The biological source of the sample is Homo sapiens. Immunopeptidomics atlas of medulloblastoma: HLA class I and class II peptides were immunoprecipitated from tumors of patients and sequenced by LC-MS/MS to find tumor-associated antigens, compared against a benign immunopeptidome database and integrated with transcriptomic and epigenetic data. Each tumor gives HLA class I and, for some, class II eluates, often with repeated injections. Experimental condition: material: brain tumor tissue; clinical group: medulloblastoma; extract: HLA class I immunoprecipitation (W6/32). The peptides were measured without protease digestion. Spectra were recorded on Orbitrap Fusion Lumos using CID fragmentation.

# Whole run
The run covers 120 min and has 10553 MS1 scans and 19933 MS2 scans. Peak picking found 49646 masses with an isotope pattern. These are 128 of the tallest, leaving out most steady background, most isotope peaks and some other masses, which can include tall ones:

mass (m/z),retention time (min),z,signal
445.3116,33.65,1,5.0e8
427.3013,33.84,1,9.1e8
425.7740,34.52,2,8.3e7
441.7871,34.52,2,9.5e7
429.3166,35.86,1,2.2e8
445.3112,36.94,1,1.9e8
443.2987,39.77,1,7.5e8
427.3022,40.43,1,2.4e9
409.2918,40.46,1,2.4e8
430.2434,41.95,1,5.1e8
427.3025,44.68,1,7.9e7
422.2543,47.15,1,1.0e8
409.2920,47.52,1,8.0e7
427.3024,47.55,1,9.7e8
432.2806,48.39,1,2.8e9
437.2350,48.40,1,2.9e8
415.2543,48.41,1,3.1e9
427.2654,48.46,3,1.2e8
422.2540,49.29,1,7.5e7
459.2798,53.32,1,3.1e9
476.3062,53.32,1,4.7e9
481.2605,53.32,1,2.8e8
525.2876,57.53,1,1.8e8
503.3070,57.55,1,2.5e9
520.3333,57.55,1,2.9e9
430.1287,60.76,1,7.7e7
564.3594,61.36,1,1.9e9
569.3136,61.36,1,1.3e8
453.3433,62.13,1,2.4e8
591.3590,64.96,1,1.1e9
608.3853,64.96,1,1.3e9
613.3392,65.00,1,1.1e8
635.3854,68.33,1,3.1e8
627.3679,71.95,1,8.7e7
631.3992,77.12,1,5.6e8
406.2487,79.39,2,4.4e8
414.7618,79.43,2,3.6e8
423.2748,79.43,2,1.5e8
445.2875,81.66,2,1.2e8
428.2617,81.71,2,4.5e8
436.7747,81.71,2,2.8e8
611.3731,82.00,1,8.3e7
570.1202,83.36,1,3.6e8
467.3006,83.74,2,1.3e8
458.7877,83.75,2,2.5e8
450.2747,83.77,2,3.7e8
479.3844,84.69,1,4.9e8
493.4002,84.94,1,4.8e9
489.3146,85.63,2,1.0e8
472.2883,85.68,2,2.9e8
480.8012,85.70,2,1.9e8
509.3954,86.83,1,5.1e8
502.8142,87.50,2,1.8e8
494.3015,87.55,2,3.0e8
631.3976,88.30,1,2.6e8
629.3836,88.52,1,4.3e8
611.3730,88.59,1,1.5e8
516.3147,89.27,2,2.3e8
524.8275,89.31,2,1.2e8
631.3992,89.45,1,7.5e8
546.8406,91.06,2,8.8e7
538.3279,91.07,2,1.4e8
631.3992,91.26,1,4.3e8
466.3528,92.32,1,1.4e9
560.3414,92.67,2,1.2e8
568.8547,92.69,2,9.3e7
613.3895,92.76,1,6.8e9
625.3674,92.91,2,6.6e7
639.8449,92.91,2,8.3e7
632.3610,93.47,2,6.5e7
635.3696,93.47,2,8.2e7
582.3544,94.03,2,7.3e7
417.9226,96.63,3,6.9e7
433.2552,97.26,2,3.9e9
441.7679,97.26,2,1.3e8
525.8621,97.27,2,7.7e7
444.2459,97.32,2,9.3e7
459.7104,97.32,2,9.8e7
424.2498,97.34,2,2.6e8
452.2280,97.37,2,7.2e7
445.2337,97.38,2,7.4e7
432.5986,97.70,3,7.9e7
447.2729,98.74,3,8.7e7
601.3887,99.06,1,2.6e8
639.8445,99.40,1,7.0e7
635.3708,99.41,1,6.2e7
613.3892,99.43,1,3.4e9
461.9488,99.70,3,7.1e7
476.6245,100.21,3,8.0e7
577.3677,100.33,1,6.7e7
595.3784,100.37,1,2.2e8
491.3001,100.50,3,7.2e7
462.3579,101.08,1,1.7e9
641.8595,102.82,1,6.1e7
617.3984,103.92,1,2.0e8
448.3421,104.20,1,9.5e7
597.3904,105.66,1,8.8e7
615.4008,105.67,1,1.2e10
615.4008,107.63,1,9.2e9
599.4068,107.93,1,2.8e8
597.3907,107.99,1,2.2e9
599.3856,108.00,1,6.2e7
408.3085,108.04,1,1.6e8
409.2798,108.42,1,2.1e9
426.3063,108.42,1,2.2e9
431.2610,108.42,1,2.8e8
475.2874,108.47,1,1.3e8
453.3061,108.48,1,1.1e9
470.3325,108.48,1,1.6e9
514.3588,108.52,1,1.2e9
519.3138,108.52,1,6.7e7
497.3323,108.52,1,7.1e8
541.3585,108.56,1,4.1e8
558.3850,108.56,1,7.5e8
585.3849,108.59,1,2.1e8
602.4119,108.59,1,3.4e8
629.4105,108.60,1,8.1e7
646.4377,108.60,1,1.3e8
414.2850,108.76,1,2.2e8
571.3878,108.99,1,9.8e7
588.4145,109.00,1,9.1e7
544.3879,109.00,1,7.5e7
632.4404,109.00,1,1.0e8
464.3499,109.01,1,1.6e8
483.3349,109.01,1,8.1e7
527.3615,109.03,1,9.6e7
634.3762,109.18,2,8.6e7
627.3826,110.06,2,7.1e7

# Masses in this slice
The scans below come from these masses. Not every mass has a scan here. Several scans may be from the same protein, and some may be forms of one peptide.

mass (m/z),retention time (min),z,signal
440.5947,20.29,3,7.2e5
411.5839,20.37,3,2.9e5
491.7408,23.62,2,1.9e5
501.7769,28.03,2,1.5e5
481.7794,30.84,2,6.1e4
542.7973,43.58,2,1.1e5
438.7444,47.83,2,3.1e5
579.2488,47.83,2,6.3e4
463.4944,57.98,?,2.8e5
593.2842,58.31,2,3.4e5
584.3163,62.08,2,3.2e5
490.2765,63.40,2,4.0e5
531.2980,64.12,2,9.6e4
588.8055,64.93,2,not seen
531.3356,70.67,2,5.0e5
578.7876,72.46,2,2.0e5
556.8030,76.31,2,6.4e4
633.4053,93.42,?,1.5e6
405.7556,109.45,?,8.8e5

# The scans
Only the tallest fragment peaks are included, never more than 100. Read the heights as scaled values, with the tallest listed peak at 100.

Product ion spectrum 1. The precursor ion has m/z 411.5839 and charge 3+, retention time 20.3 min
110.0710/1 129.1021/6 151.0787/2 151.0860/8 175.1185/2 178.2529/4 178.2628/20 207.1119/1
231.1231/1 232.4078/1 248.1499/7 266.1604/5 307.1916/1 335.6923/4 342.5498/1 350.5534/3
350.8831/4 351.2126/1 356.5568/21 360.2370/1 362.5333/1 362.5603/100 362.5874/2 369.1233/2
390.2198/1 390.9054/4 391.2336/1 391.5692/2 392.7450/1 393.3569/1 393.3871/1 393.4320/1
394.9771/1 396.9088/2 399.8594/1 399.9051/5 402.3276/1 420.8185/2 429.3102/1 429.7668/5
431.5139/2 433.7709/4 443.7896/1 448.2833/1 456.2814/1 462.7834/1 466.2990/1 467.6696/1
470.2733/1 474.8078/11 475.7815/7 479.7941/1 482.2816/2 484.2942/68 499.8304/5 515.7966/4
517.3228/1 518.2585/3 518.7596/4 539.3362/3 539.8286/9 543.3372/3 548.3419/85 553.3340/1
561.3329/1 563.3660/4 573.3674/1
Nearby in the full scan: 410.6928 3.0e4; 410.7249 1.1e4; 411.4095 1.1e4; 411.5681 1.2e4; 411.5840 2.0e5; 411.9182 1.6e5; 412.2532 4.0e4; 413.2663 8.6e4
Peptide call: HKTFRIKRF
ID confidence: 0.99
Marked peaks:
- y8(2+), 548.3419
- y7(2+), 484.2942
- y8-NH3(2+), 539.8286
- b2-H2O, 248.1499
- y7-NH3(2+), 475.7815
- b2, 266.1604
- y6(2+), 433.7709
- y4, 563.3660
- b5(2+), 335.6923
- y8-H2O(2+), 539.3362
- y5(2+), 360.2370
- b7(2+), 456.2814
- imm(H), 110.0710

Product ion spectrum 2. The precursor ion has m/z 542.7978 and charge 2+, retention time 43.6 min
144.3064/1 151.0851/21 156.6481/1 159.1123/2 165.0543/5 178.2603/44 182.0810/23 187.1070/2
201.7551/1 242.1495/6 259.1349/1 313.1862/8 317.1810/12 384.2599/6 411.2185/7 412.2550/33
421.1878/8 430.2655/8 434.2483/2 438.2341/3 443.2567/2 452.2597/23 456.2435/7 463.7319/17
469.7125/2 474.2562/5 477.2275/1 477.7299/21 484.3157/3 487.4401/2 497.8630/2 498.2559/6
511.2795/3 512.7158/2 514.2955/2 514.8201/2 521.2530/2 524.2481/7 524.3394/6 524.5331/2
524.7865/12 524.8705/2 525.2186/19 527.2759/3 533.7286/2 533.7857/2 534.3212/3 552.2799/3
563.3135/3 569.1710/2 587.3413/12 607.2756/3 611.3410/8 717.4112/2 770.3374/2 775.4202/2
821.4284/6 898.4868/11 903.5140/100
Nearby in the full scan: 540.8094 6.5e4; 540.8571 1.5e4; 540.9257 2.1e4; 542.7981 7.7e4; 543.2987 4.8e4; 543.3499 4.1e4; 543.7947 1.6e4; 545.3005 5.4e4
Peptide call: SVSTVLTSKY
ID confidence: 0.99
Marked peaks:
- b9, 903.5140
- y1, 182.0810
- b9(2+), 452.2597
- b6, 587.3413
- internal TSK, 317.1810
- y8, 898.4868
- y5, 611.3410
- internal LTSK, 430.2655
- b5-H2O, 456.2435
- y4, 498.2559
- b5, 474.2562
- b8, 775.4202
- b2, 187.1070
- b9-H2O(2+), 443.2567
- a2, 159.1123

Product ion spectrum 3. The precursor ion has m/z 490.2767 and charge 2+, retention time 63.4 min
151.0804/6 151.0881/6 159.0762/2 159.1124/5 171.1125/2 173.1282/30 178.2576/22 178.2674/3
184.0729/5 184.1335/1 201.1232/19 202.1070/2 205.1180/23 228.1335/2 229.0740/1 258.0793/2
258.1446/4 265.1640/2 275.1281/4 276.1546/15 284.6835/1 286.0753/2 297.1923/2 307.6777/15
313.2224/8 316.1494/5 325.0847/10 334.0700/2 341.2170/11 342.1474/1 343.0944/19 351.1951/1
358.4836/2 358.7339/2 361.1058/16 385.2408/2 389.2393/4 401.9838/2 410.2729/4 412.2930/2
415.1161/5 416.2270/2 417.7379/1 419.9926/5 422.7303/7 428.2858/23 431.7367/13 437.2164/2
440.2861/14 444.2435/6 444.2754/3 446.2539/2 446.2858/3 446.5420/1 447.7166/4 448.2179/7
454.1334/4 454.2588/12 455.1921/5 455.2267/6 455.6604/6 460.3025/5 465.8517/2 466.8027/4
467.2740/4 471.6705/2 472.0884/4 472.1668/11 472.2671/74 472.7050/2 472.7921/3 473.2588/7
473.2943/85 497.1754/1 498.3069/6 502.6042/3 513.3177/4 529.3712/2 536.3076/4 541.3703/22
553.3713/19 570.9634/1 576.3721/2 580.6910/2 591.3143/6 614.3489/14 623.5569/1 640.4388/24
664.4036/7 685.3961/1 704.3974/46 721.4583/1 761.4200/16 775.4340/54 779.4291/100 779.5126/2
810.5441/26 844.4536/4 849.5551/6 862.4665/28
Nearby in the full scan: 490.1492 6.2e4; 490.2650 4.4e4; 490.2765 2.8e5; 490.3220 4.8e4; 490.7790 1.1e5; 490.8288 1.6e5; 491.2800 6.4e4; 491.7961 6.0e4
Peptide call: SLDKFLASV
ID confidence: 0.99
Marked peaks:
- y7, 779.4291
- b7, 775.4340
- b6, 704.3974
- a2, 173.1282
- b8, 862.4665
- y2, 205.1180
- b2, 201.1232
- y7-H2O, 761.4200
- y3, 276.1546
- b8(2+), 431.7367
- y6, 664.4036
- b8-H2O(2+), 422.7303
- b5, 591.3143
- b4, 444.2435
- b3, 316.1494
- y5, 536.3076
- y4, 389.2393
- b8-H2O, 844.4536
- y3-H2O, 258.1446

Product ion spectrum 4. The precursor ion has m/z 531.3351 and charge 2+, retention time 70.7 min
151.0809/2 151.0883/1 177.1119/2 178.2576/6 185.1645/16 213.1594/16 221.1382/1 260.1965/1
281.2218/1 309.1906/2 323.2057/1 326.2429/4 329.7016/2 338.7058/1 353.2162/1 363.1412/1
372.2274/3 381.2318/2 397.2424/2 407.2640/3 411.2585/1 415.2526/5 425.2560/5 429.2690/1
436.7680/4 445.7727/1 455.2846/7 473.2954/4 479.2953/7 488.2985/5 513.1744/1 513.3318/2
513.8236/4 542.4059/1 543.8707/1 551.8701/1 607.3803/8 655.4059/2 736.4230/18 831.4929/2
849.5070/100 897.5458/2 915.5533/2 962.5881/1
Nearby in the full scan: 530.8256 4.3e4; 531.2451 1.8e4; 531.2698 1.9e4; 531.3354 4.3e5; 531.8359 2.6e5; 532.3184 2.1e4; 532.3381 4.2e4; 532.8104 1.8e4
Peptide call: VILESIFLK
ID confidence: 0.99
Marked peaks:
- y7, 849.5070
- y6, 736.4230
- a2, 185.1645
- b2, 213.1594
- y5, 607.3803
- b4, 455.2846
- y7(2+), 425.2560
- b3, 326.2429
- y3, 407.2640
- b6, 655.4059
- b8, 915.5533
- y7-H2O, 831.4929
- b8-H2O, 897.5458
- y2, 260.1965
- y8, 962.5881

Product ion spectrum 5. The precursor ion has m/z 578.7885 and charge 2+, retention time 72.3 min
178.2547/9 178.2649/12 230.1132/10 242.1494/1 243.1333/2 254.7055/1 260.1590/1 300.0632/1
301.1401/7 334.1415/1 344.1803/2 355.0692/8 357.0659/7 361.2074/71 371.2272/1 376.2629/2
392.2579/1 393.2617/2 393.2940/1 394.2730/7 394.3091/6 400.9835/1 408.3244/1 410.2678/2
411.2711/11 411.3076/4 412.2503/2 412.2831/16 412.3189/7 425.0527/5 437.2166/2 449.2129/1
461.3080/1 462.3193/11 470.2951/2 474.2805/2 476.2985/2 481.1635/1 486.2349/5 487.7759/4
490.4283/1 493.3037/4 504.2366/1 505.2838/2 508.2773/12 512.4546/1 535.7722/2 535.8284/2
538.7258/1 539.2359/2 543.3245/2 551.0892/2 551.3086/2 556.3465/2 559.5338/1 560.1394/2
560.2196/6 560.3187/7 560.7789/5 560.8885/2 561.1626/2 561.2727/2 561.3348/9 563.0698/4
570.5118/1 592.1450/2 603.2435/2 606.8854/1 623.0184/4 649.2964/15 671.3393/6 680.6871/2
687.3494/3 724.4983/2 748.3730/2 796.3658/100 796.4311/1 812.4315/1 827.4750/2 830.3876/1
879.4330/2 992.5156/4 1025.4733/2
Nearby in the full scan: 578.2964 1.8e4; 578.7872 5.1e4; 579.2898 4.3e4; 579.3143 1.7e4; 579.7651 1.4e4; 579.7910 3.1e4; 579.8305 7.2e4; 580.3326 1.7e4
Peptide call: PYPQYFTQL
ID confidence: 0.99
Marked peaks:
- b6, 796.3658
- y3, 361.2074
- b5, 649.2964
- y4, 508.2773
- internal TQ, 230.1132
- y5, 671.3393
- b4, 486.2349
- b8, 1025.4733
- y3-NH3, 344.1803
- y2-NH3, 243.1333
- y2-H2O, 242.1494
- y2, 260.1590

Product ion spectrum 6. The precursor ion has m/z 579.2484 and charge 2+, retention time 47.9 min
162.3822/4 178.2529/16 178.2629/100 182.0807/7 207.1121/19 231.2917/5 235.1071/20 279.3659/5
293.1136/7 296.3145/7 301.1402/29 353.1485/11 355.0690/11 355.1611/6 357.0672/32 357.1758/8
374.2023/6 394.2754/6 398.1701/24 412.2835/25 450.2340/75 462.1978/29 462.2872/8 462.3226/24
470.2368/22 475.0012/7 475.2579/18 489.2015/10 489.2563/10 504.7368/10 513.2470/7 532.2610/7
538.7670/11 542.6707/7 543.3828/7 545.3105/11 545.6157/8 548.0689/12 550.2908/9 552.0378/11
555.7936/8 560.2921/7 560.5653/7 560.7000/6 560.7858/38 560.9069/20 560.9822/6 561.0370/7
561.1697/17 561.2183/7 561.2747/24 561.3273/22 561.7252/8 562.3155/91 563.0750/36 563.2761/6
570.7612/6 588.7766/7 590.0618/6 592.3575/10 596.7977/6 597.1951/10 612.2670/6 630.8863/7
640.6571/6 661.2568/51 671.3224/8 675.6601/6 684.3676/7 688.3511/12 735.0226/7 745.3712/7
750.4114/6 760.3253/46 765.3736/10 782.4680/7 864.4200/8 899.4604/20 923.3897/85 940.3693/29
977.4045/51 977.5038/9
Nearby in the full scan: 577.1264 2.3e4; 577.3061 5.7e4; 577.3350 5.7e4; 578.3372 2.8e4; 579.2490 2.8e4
Peptide call: YAYVDQHDF
ID confidence: 0.99
Marked peaks:
- y7, 923.3897
- y5, 661.2568
- y8-NH3, 977.4045
- y6, 760.3253
- y7(2+), 462.1978
- b3, 398.1701
- b2, 235.1071
- a2, 207.1121
- y8-NH3(2+), 489.2015
- b5, 612.2670

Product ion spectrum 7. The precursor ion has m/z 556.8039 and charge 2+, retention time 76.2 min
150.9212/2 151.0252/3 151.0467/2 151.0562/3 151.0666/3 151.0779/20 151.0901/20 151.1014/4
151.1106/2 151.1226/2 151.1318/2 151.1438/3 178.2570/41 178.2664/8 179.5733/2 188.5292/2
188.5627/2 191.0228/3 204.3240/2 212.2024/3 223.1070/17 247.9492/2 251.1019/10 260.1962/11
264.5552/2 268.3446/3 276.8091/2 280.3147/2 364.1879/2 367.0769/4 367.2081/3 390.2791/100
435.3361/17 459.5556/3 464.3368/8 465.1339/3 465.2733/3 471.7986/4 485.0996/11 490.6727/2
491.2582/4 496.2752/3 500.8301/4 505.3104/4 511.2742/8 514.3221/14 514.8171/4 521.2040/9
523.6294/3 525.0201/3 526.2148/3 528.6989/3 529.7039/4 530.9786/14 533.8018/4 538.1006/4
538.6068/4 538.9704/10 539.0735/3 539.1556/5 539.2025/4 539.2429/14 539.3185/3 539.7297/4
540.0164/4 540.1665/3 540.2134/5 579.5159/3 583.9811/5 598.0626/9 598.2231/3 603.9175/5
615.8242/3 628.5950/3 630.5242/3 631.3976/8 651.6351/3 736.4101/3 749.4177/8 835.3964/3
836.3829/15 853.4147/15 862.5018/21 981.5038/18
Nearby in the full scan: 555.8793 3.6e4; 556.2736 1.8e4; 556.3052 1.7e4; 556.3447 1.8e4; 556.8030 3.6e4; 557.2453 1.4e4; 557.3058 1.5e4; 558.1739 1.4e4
Peptide call: SYLDNFIKI
ID confidence: 0.90
Marked peaks:
- y7, 862.5018
- b8, 981.5038
- a2, 223.1070
- b7-NH3, 836.3829
- b7, 853.4147
- y2, 260.1962
- b2, 251.1019
- y6, 749.4177
- b8(2+), 491.2582
- b7-H2O, 835.3964
- b3, 364.1879

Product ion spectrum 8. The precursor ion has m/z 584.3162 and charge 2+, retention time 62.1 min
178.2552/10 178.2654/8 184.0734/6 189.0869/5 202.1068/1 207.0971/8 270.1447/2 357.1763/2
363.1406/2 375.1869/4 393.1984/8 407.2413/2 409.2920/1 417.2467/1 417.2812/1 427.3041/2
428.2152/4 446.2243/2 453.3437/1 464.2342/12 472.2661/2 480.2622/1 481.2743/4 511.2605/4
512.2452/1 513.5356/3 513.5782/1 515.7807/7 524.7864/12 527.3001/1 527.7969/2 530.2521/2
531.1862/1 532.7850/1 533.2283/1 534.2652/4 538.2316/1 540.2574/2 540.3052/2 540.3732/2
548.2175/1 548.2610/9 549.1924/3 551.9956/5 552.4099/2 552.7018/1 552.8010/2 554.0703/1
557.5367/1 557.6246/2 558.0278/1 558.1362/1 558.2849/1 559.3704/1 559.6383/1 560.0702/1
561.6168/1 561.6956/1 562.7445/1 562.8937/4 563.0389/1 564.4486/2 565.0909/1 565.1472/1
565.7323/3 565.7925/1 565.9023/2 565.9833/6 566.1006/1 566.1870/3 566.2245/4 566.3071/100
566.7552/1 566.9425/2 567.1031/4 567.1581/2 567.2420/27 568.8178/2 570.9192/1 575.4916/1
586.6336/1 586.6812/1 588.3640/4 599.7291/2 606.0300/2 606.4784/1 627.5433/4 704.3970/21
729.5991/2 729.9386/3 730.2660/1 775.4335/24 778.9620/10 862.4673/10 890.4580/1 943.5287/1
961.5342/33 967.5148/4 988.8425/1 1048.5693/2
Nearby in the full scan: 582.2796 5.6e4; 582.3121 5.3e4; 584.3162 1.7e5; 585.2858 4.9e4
Compared with scan 3, the neutral mass is about 188.08 Da heavier. Recurring here: scan 3's b6, b7 and b8. Shifted by that mass: scan 3's y2 to 393.1984 (y4 here), y3 to 464.2342 (y5 here), y7 to 967.5148 (y9 here).
Peptide call: SLDKFLASVST
ID confidence: 0.99
Marked peaks:
- b9, 961.5342
- b7, 775.4335
- b6, 704.3970
- b10(2+), 524.7864
- y5, 464.2342
- b8, 862.4673
- y4, 393.1984
- y2, 207.0971
- b10-H2O(2+), 515.7807
- y2-H2O, 189.0869
- y4-H2O, 375.1869
- b9(2+), 481.2743
- y9, 967.5148
- y5-H2O, 446.2243
- b10, 1048.5693
- b9-H2O(2+), 472.2661
- b9-H2O, 943.5287

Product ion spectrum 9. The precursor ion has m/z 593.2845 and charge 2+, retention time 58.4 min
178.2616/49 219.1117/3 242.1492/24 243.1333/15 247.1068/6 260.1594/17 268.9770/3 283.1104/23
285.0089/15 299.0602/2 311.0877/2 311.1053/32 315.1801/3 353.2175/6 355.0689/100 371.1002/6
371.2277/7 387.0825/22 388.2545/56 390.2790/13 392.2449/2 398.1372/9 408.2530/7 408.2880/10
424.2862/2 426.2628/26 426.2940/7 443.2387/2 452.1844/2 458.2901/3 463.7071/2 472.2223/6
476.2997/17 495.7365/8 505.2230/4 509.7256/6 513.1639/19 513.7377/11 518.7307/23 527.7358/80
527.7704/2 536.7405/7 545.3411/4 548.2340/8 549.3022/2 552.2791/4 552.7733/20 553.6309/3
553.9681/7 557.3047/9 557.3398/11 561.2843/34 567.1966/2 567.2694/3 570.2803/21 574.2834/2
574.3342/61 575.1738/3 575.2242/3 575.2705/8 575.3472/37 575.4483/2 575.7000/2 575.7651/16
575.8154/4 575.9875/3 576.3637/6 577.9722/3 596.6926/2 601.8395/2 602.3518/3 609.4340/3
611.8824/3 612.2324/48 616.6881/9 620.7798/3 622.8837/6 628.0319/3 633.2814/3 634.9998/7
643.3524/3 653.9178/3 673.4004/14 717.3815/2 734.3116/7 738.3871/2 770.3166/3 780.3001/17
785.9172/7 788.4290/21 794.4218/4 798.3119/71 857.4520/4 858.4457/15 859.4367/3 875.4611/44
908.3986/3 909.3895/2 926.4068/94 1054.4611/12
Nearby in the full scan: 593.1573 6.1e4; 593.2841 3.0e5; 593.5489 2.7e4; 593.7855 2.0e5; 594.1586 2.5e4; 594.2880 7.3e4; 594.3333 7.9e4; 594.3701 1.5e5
Peptide call: M[Oxidation]YSDVWKQL
ID confidence: 0.99
Marked peaks:
- b7, 926.4068
- b8(2+), 527.7358
- b6, 798.3119
- y4, 574.3342
- y3, 388.2545
- b5, 612.2324
- y7, 875.4611
- precursor-CH4SO(2+), 561.2843
- b2, 311.1053
- y2-H2O, 242.1492
- a2, 283.1104
- b8-H2O(2+), 518.7307
- y6, 788.4290
- b4, 513.1639
- b6-H2O, 780.3001
- y2, 260.1594
- y2-NH3, 243.1333
- y5, 673.4004
- b8, 1054.4611
- b3, 398.1372
- y4-NH3, 557.3047
- b5-CH4SO, 548.2340
- y3-NH3, 371.2277
- b6-CH4SO, 734.3116
- b2-CH4SO, 247.1068
- y7-H2O, 857.4520
- b7-H2O, 908.3986
- a6, 770.3166
- internal WK, 315.1801
- b7(2+), 463.7071
- internal WKQ, 443.2387

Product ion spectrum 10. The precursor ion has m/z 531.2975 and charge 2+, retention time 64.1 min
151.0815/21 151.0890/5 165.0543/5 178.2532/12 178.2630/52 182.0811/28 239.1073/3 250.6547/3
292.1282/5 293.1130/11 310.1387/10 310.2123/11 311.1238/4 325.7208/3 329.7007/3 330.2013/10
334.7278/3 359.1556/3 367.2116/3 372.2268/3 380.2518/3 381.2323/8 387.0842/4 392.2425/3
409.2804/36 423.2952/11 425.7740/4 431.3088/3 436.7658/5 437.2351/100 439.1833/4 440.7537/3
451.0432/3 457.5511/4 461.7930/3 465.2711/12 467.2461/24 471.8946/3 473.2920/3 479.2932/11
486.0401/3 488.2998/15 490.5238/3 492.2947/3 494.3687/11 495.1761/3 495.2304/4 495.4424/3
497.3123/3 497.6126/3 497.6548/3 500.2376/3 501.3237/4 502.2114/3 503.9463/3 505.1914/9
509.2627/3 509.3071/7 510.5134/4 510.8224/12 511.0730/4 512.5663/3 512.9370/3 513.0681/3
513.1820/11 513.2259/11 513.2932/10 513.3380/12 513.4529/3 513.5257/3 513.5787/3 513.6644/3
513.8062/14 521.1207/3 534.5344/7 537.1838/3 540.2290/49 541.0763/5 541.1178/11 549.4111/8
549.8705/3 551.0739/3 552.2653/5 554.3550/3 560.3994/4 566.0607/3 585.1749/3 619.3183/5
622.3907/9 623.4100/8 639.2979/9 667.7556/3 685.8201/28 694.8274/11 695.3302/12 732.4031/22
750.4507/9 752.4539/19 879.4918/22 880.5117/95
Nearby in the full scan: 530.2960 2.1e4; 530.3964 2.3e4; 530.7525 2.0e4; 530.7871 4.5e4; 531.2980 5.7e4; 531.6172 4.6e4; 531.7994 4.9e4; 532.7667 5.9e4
Peptide call: IPVIVTEQY
ID confidence: 0.99
Marked peaks:
- b8, 880.5117
- y4, 540.2290
- internal PVIV, 409.2804
- y1, 182.0811
- b7, 752.4539
- y2-NH3, 293.1130
- b4, 423.2952
- b3, 310.2123
- y2, 310.1387
- y5, 639.2979
- b6, 623.4100
- y2-H2O, 292.1282
- y3, 439.1833
- internal TEQ, 359.1556

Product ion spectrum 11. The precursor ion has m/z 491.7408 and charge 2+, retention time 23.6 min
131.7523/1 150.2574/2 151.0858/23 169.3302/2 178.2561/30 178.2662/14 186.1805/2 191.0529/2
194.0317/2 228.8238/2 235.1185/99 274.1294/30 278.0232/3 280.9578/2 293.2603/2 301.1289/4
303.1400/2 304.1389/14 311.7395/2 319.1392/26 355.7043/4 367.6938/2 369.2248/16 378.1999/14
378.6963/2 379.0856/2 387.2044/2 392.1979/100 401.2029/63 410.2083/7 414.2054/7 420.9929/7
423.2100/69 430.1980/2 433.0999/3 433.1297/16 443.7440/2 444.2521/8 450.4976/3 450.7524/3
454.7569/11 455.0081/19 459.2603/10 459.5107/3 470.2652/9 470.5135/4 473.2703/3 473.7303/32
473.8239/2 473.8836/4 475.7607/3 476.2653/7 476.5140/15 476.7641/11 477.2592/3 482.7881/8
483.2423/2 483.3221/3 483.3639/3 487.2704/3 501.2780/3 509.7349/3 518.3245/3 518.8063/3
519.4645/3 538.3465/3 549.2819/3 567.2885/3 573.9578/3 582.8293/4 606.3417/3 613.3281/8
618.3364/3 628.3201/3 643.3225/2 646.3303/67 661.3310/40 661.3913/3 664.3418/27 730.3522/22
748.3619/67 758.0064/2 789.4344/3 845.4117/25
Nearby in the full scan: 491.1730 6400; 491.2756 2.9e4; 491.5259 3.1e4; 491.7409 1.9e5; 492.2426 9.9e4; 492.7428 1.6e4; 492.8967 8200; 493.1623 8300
Peptide call: HPSGTALHY
ID confidence: 0.99
Marked peaks:
- b8-H2O(2+), 392.1979
- b2, 235.1185
- y8(2+), 423.2100
- b7-H2O, 646.3303
- y7, 748.3619
- b8(2+), 401.2029
- y6, 661.3310
- b7, 664.3418
- y2, 319.1392
- y8, 845.4117
- y7-H2O, 730.3522
- b3-H2O, 304.1389
- y8-H2O(2+), 414.2054
- y2-H2O, 301.1289
- y6-H2O, 643.3225

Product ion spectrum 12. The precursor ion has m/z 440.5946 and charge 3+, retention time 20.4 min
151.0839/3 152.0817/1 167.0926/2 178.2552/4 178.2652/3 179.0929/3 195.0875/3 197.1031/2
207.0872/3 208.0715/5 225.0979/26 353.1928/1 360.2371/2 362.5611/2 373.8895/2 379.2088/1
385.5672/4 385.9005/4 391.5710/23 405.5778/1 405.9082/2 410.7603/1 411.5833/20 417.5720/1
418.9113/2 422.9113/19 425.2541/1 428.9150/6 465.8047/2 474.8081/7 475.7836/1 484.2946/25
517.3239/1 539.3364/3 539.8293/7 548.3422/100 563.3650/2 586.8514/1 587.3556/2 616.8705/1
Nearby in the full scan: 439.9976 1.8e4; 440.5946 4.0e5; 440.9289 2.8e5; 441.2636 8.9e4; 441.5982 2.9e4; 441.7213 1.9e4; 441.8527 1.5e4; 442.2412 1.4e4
Relative to scan 1, the neutral mass is about 87.03 Da heavier. The peaks in common include scan 1's y4, y5(2+), y7(2+) and y8(2+). Moved by the same mass, divided by the ion's charge: that scan's b2 to 353.1928 (b3 here), b5(2+) to 379.2088 (b6(2+) here).
Peptide call: SHKTFRIKRF
ID confidence: 0.99
Marked peaks:
- y8(2+), 548.3422
- b2, 225.0979
- y7(2+), 484.2946
- y9(3+), 411.5833
- y8-NH3(2+), 539.8293
- b2-H2O, 207.0872
- y8-H2O(2+), 539.3364
- y4, 563.3650
- y5(2+), 360.2371
- a2, 197.1031
- b3, 353.1928
- y9(2+), 616.8705
- y7-NH3(2+), 475.7836
- y6-NH3(2+), 425.2541
- b6(2+), 379.2088

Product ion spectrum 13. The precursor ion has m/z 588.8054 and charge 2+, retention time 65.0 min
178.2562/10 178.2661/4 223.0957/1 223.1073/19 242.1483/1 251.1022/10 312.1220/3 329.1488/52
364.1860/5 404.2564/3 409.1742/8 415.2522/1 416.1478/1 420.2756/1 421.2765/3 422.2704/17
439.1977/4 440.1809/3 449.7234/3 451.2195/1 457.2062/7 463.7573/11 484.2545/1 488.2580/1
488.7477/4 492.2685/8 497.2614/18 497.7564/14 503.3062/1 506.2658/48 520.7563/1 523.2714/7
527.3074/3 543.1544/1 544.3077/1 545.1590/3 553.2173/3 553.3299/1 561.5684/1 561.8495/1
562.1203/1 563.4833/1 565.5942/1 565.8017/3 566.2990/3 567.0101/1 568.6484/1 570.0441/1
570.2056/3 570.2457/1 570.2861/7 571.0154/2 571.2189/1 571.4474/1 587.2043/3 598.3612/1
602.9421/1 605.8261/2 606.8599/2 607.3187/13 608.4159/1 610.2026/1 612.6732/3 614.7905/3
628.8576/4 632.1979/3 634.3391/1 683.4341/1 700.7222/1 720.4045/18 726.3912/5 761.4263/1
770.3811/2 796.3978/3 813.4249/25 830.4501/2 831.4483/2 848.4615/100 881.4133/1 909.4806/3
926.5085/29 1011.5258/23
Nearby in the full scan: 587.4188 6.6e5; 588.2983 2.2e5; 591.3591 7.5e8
Peptide call: SYLSRLQYF
ID confidence: 0.99
Marked peaks:
- b7, 848.4615
- y2, 329.1488
- b8(2+), 506.2658
- y7, 926.5085
- y6, 813.4249
- b8, 1011.5258
- a2, 223.1073
- b8-H2O(2+), 497.2614
- b6, 720.4045
- b8-NH3(2+), 497.7564
- b5, 607.3187
- y7(2+), 463.7573
- b2, 251.1022
- y3, 457.2062
- y4, 570.2861
- b3, 364.1860
- y5, 726.3912
- y3-H2O, 439.1977
- y6-NH3, 796.3978
- y3-NH3, 440.1809
- y7-NH3, 909.4806
- b7-H2O+i, 831.4483
- b7-H2O, 830.4501
- b4, 451.2195
- internal LQ, 242.1483

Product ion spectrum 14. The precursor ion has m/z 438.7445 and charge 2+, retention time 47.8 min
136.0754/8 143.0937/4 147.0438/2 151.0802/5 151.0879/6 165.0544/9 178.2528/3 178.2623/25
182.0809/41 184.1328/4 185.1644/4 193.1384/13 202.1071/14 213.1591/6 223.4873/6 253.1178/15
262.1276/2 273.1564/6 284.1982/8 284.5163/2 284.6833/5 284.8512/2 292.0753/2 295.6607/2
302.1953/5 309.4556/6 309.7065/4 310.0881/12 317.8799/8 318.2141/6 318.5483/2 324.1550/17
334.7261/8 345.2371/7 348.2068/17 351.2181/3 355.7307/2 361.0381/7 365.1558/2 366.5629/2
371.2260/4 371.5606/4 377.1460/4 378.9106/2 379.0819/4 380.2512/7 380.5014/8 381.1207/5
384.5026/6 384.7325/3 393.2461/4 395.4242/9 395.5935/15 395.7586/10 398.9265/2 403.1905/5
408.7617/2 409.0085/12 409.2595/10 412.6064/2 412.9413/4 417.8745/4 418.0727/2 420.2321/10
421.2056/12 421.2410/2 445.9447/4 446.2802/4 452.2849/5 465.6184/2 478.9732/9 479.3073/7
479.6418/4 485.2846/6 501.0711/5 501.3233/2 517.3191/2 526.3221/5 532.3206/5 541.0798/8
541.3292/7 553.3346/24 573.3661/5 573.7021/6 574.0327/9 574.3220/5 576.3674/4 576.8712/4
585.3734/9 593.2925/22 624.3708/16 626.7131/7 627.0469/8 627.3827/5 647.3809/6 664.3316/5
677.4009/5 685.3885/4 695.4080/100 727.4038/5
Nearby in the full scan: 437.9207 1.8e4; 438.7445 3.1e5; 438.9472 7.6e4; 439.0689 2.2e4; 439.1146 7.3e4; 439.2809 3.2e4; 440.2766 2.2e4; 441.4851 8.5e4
Peptide call: LVAPATAAY
ID confidence: 0.99
Marked peaks:
- b8, 695.4080
- y1, 182.0809
- b6, 553.3346
- y6, 593.2925
- y3, 324.1550
- b7, 624.3708
- y2, 253.1178
- b3, 284.1982
- imm(Y), 136.0754
- b2, 213.1591
- b5, 452.2849
- b8-H2O, 677.4009
- y7, 664.3316
- a2, 185.1644

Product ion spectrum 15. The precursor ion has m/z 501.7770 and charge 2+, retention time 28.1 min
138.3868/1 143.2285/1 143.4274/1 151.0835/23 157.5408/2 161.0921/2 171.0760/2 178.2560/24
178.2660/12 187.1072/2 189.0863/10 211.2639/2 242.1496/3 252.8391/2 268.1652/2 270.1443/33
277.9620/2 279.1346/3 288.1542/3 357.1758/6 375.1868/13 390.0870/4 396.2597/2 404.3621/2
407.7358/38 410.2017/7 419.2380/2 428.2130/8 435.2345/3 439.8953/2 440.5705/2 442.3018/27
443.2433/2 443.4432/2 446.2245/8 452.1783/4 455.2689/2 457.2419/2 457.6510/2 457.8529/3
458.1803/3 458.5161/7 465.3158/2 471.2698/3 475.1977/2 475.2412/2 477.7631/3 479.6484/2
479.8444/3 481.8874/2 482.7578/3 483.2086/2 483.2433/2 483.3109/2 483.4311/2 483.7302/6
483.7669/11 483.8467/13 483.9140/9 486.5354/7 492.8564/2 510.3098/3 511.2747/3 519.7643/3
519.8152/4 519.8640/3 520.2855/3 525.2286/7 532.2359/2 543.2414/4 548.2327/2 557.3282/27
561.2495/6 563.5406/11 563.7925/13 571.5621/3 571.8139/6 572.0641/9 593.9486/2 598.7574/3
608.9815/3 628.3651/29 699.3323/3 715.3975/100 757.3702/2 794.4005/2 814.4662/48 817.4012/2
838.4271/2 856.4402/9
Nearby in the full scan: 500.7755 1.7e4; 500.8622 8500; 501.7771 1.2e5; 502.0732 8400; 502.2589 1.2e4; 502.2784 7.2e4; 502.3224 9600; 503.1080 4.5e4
Peptide call: STVSADPVVK
ID confidence: 0.99
Marked peaks:
- y7, 715.3975
- y8, 814.4662
- y8(2+), 407.7358
- b3-H2O, 270.1443
- y6, 628.3651
- y4, 442.3018
- y5, 557.3282
- b4, 375.1868
- b2, 189.0863
- b9, 856.4402
- b5-H2O, 428.2130
- b5, 446.2245
- b6, 561.2495
- b4-H2O, 357.1758
- b6-H2O, 543.2414
- b3, 288.1542
- b2-H2O, 171.0760
- internal VS, 187.1072
- b9-H2O, 838.4271
- b8, 757.3702
- a2, 161.0921

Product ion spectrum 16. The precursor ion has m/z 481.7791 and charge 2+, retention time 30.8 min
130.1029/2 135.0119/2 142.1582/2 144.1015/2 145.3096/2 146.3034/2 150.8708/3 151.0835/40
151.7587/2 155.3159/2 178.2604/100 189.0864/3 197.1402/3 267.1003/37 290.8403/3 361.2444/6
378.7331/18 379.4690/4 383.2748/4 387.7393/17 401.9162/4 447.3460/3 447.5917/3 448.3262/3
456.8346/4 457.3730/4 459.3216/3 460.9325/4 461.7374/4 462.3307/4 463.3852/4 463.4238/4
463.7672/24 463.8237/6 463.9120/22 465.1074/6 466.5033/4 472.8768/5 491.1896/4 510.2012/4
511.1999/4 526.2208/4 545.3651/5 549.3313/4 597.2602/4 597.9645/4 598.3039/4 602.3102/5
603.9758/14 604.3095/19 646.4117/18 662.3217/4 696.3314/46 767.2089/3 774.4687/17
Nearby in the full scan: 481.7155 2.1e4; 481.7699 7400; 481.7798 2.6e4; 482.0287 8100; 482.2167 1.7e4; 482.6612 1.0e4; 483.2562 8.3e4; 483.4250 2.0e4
Peptide call: STQTALTLK
ID confidence: 0.98
Marked peaks:
- y7-H2O(2+), 378.7331
- y6, 646.4117
- y7(2+), 387.7393
- y7, 774.4687
- y3, 361.2444
- y5, 545.3651
- b6, 602.3102
- b2, 189.0864

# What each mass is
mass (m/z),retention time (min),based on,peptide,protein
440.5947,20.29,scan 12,SHKTFRIKRF,RPL39
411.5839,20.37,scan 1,HKTFRIKRF,RPL39
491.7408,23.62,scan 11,HPSGTALHY,AFAP1
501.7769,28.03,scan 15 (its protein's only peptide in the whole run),STVSADPVVK,WASHC4 (rests on one peptide)
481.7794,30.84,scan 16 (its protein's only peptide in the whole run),STQTALTLK,SLFN12 (rests on one peptide)
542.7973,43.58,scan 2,SVSTVLTSKY,HBA1 (or a close relative)
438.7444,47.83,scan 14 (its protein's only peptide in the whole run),LVAPATAAY,IRS2 (rests on one peptide)
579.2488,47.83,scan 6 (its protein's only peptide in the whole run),YAYVDQHDF,ARFGEF1 (rests on one peptide)
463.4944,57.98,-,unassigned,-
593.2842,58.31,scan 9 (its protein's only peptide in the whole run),M[Oxidation]YSDVWKQL,RUFY1 (rests on one peptide)
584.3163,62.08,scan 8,SLDKFLASVST,HBA1 (or a close relative)
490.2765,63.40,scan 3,SLDKFLASV,HBA1 (or a close relative)
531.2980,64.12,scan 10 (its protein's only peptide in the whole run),IPVIVTEQY,ISOC1 (rests on one peptide)
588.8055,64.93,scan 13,SYLSRLQYF,IQGAP2
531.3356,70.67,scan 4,VILESIFLK,BTK
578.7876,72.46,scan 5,PYPQYFTQL,HSDL1
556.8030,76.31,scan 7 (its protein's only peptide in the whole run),SYLDNFIKI,PAK4 (rests on one peptide)
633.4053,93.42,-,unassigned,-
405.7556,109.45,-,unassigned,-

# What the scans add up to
- Scans 1 and 12: 2 peptides of Large ribosomal subunit protein eL39 (RPL39, P62891). These scans cover residues 3-12 of its 51 residues.
- Scans 2, 3 and 8: 3 peptides of Hemoglobin subunit alpha (HBA1, P69905). These scans cover residues 125-141 of its 142 residues.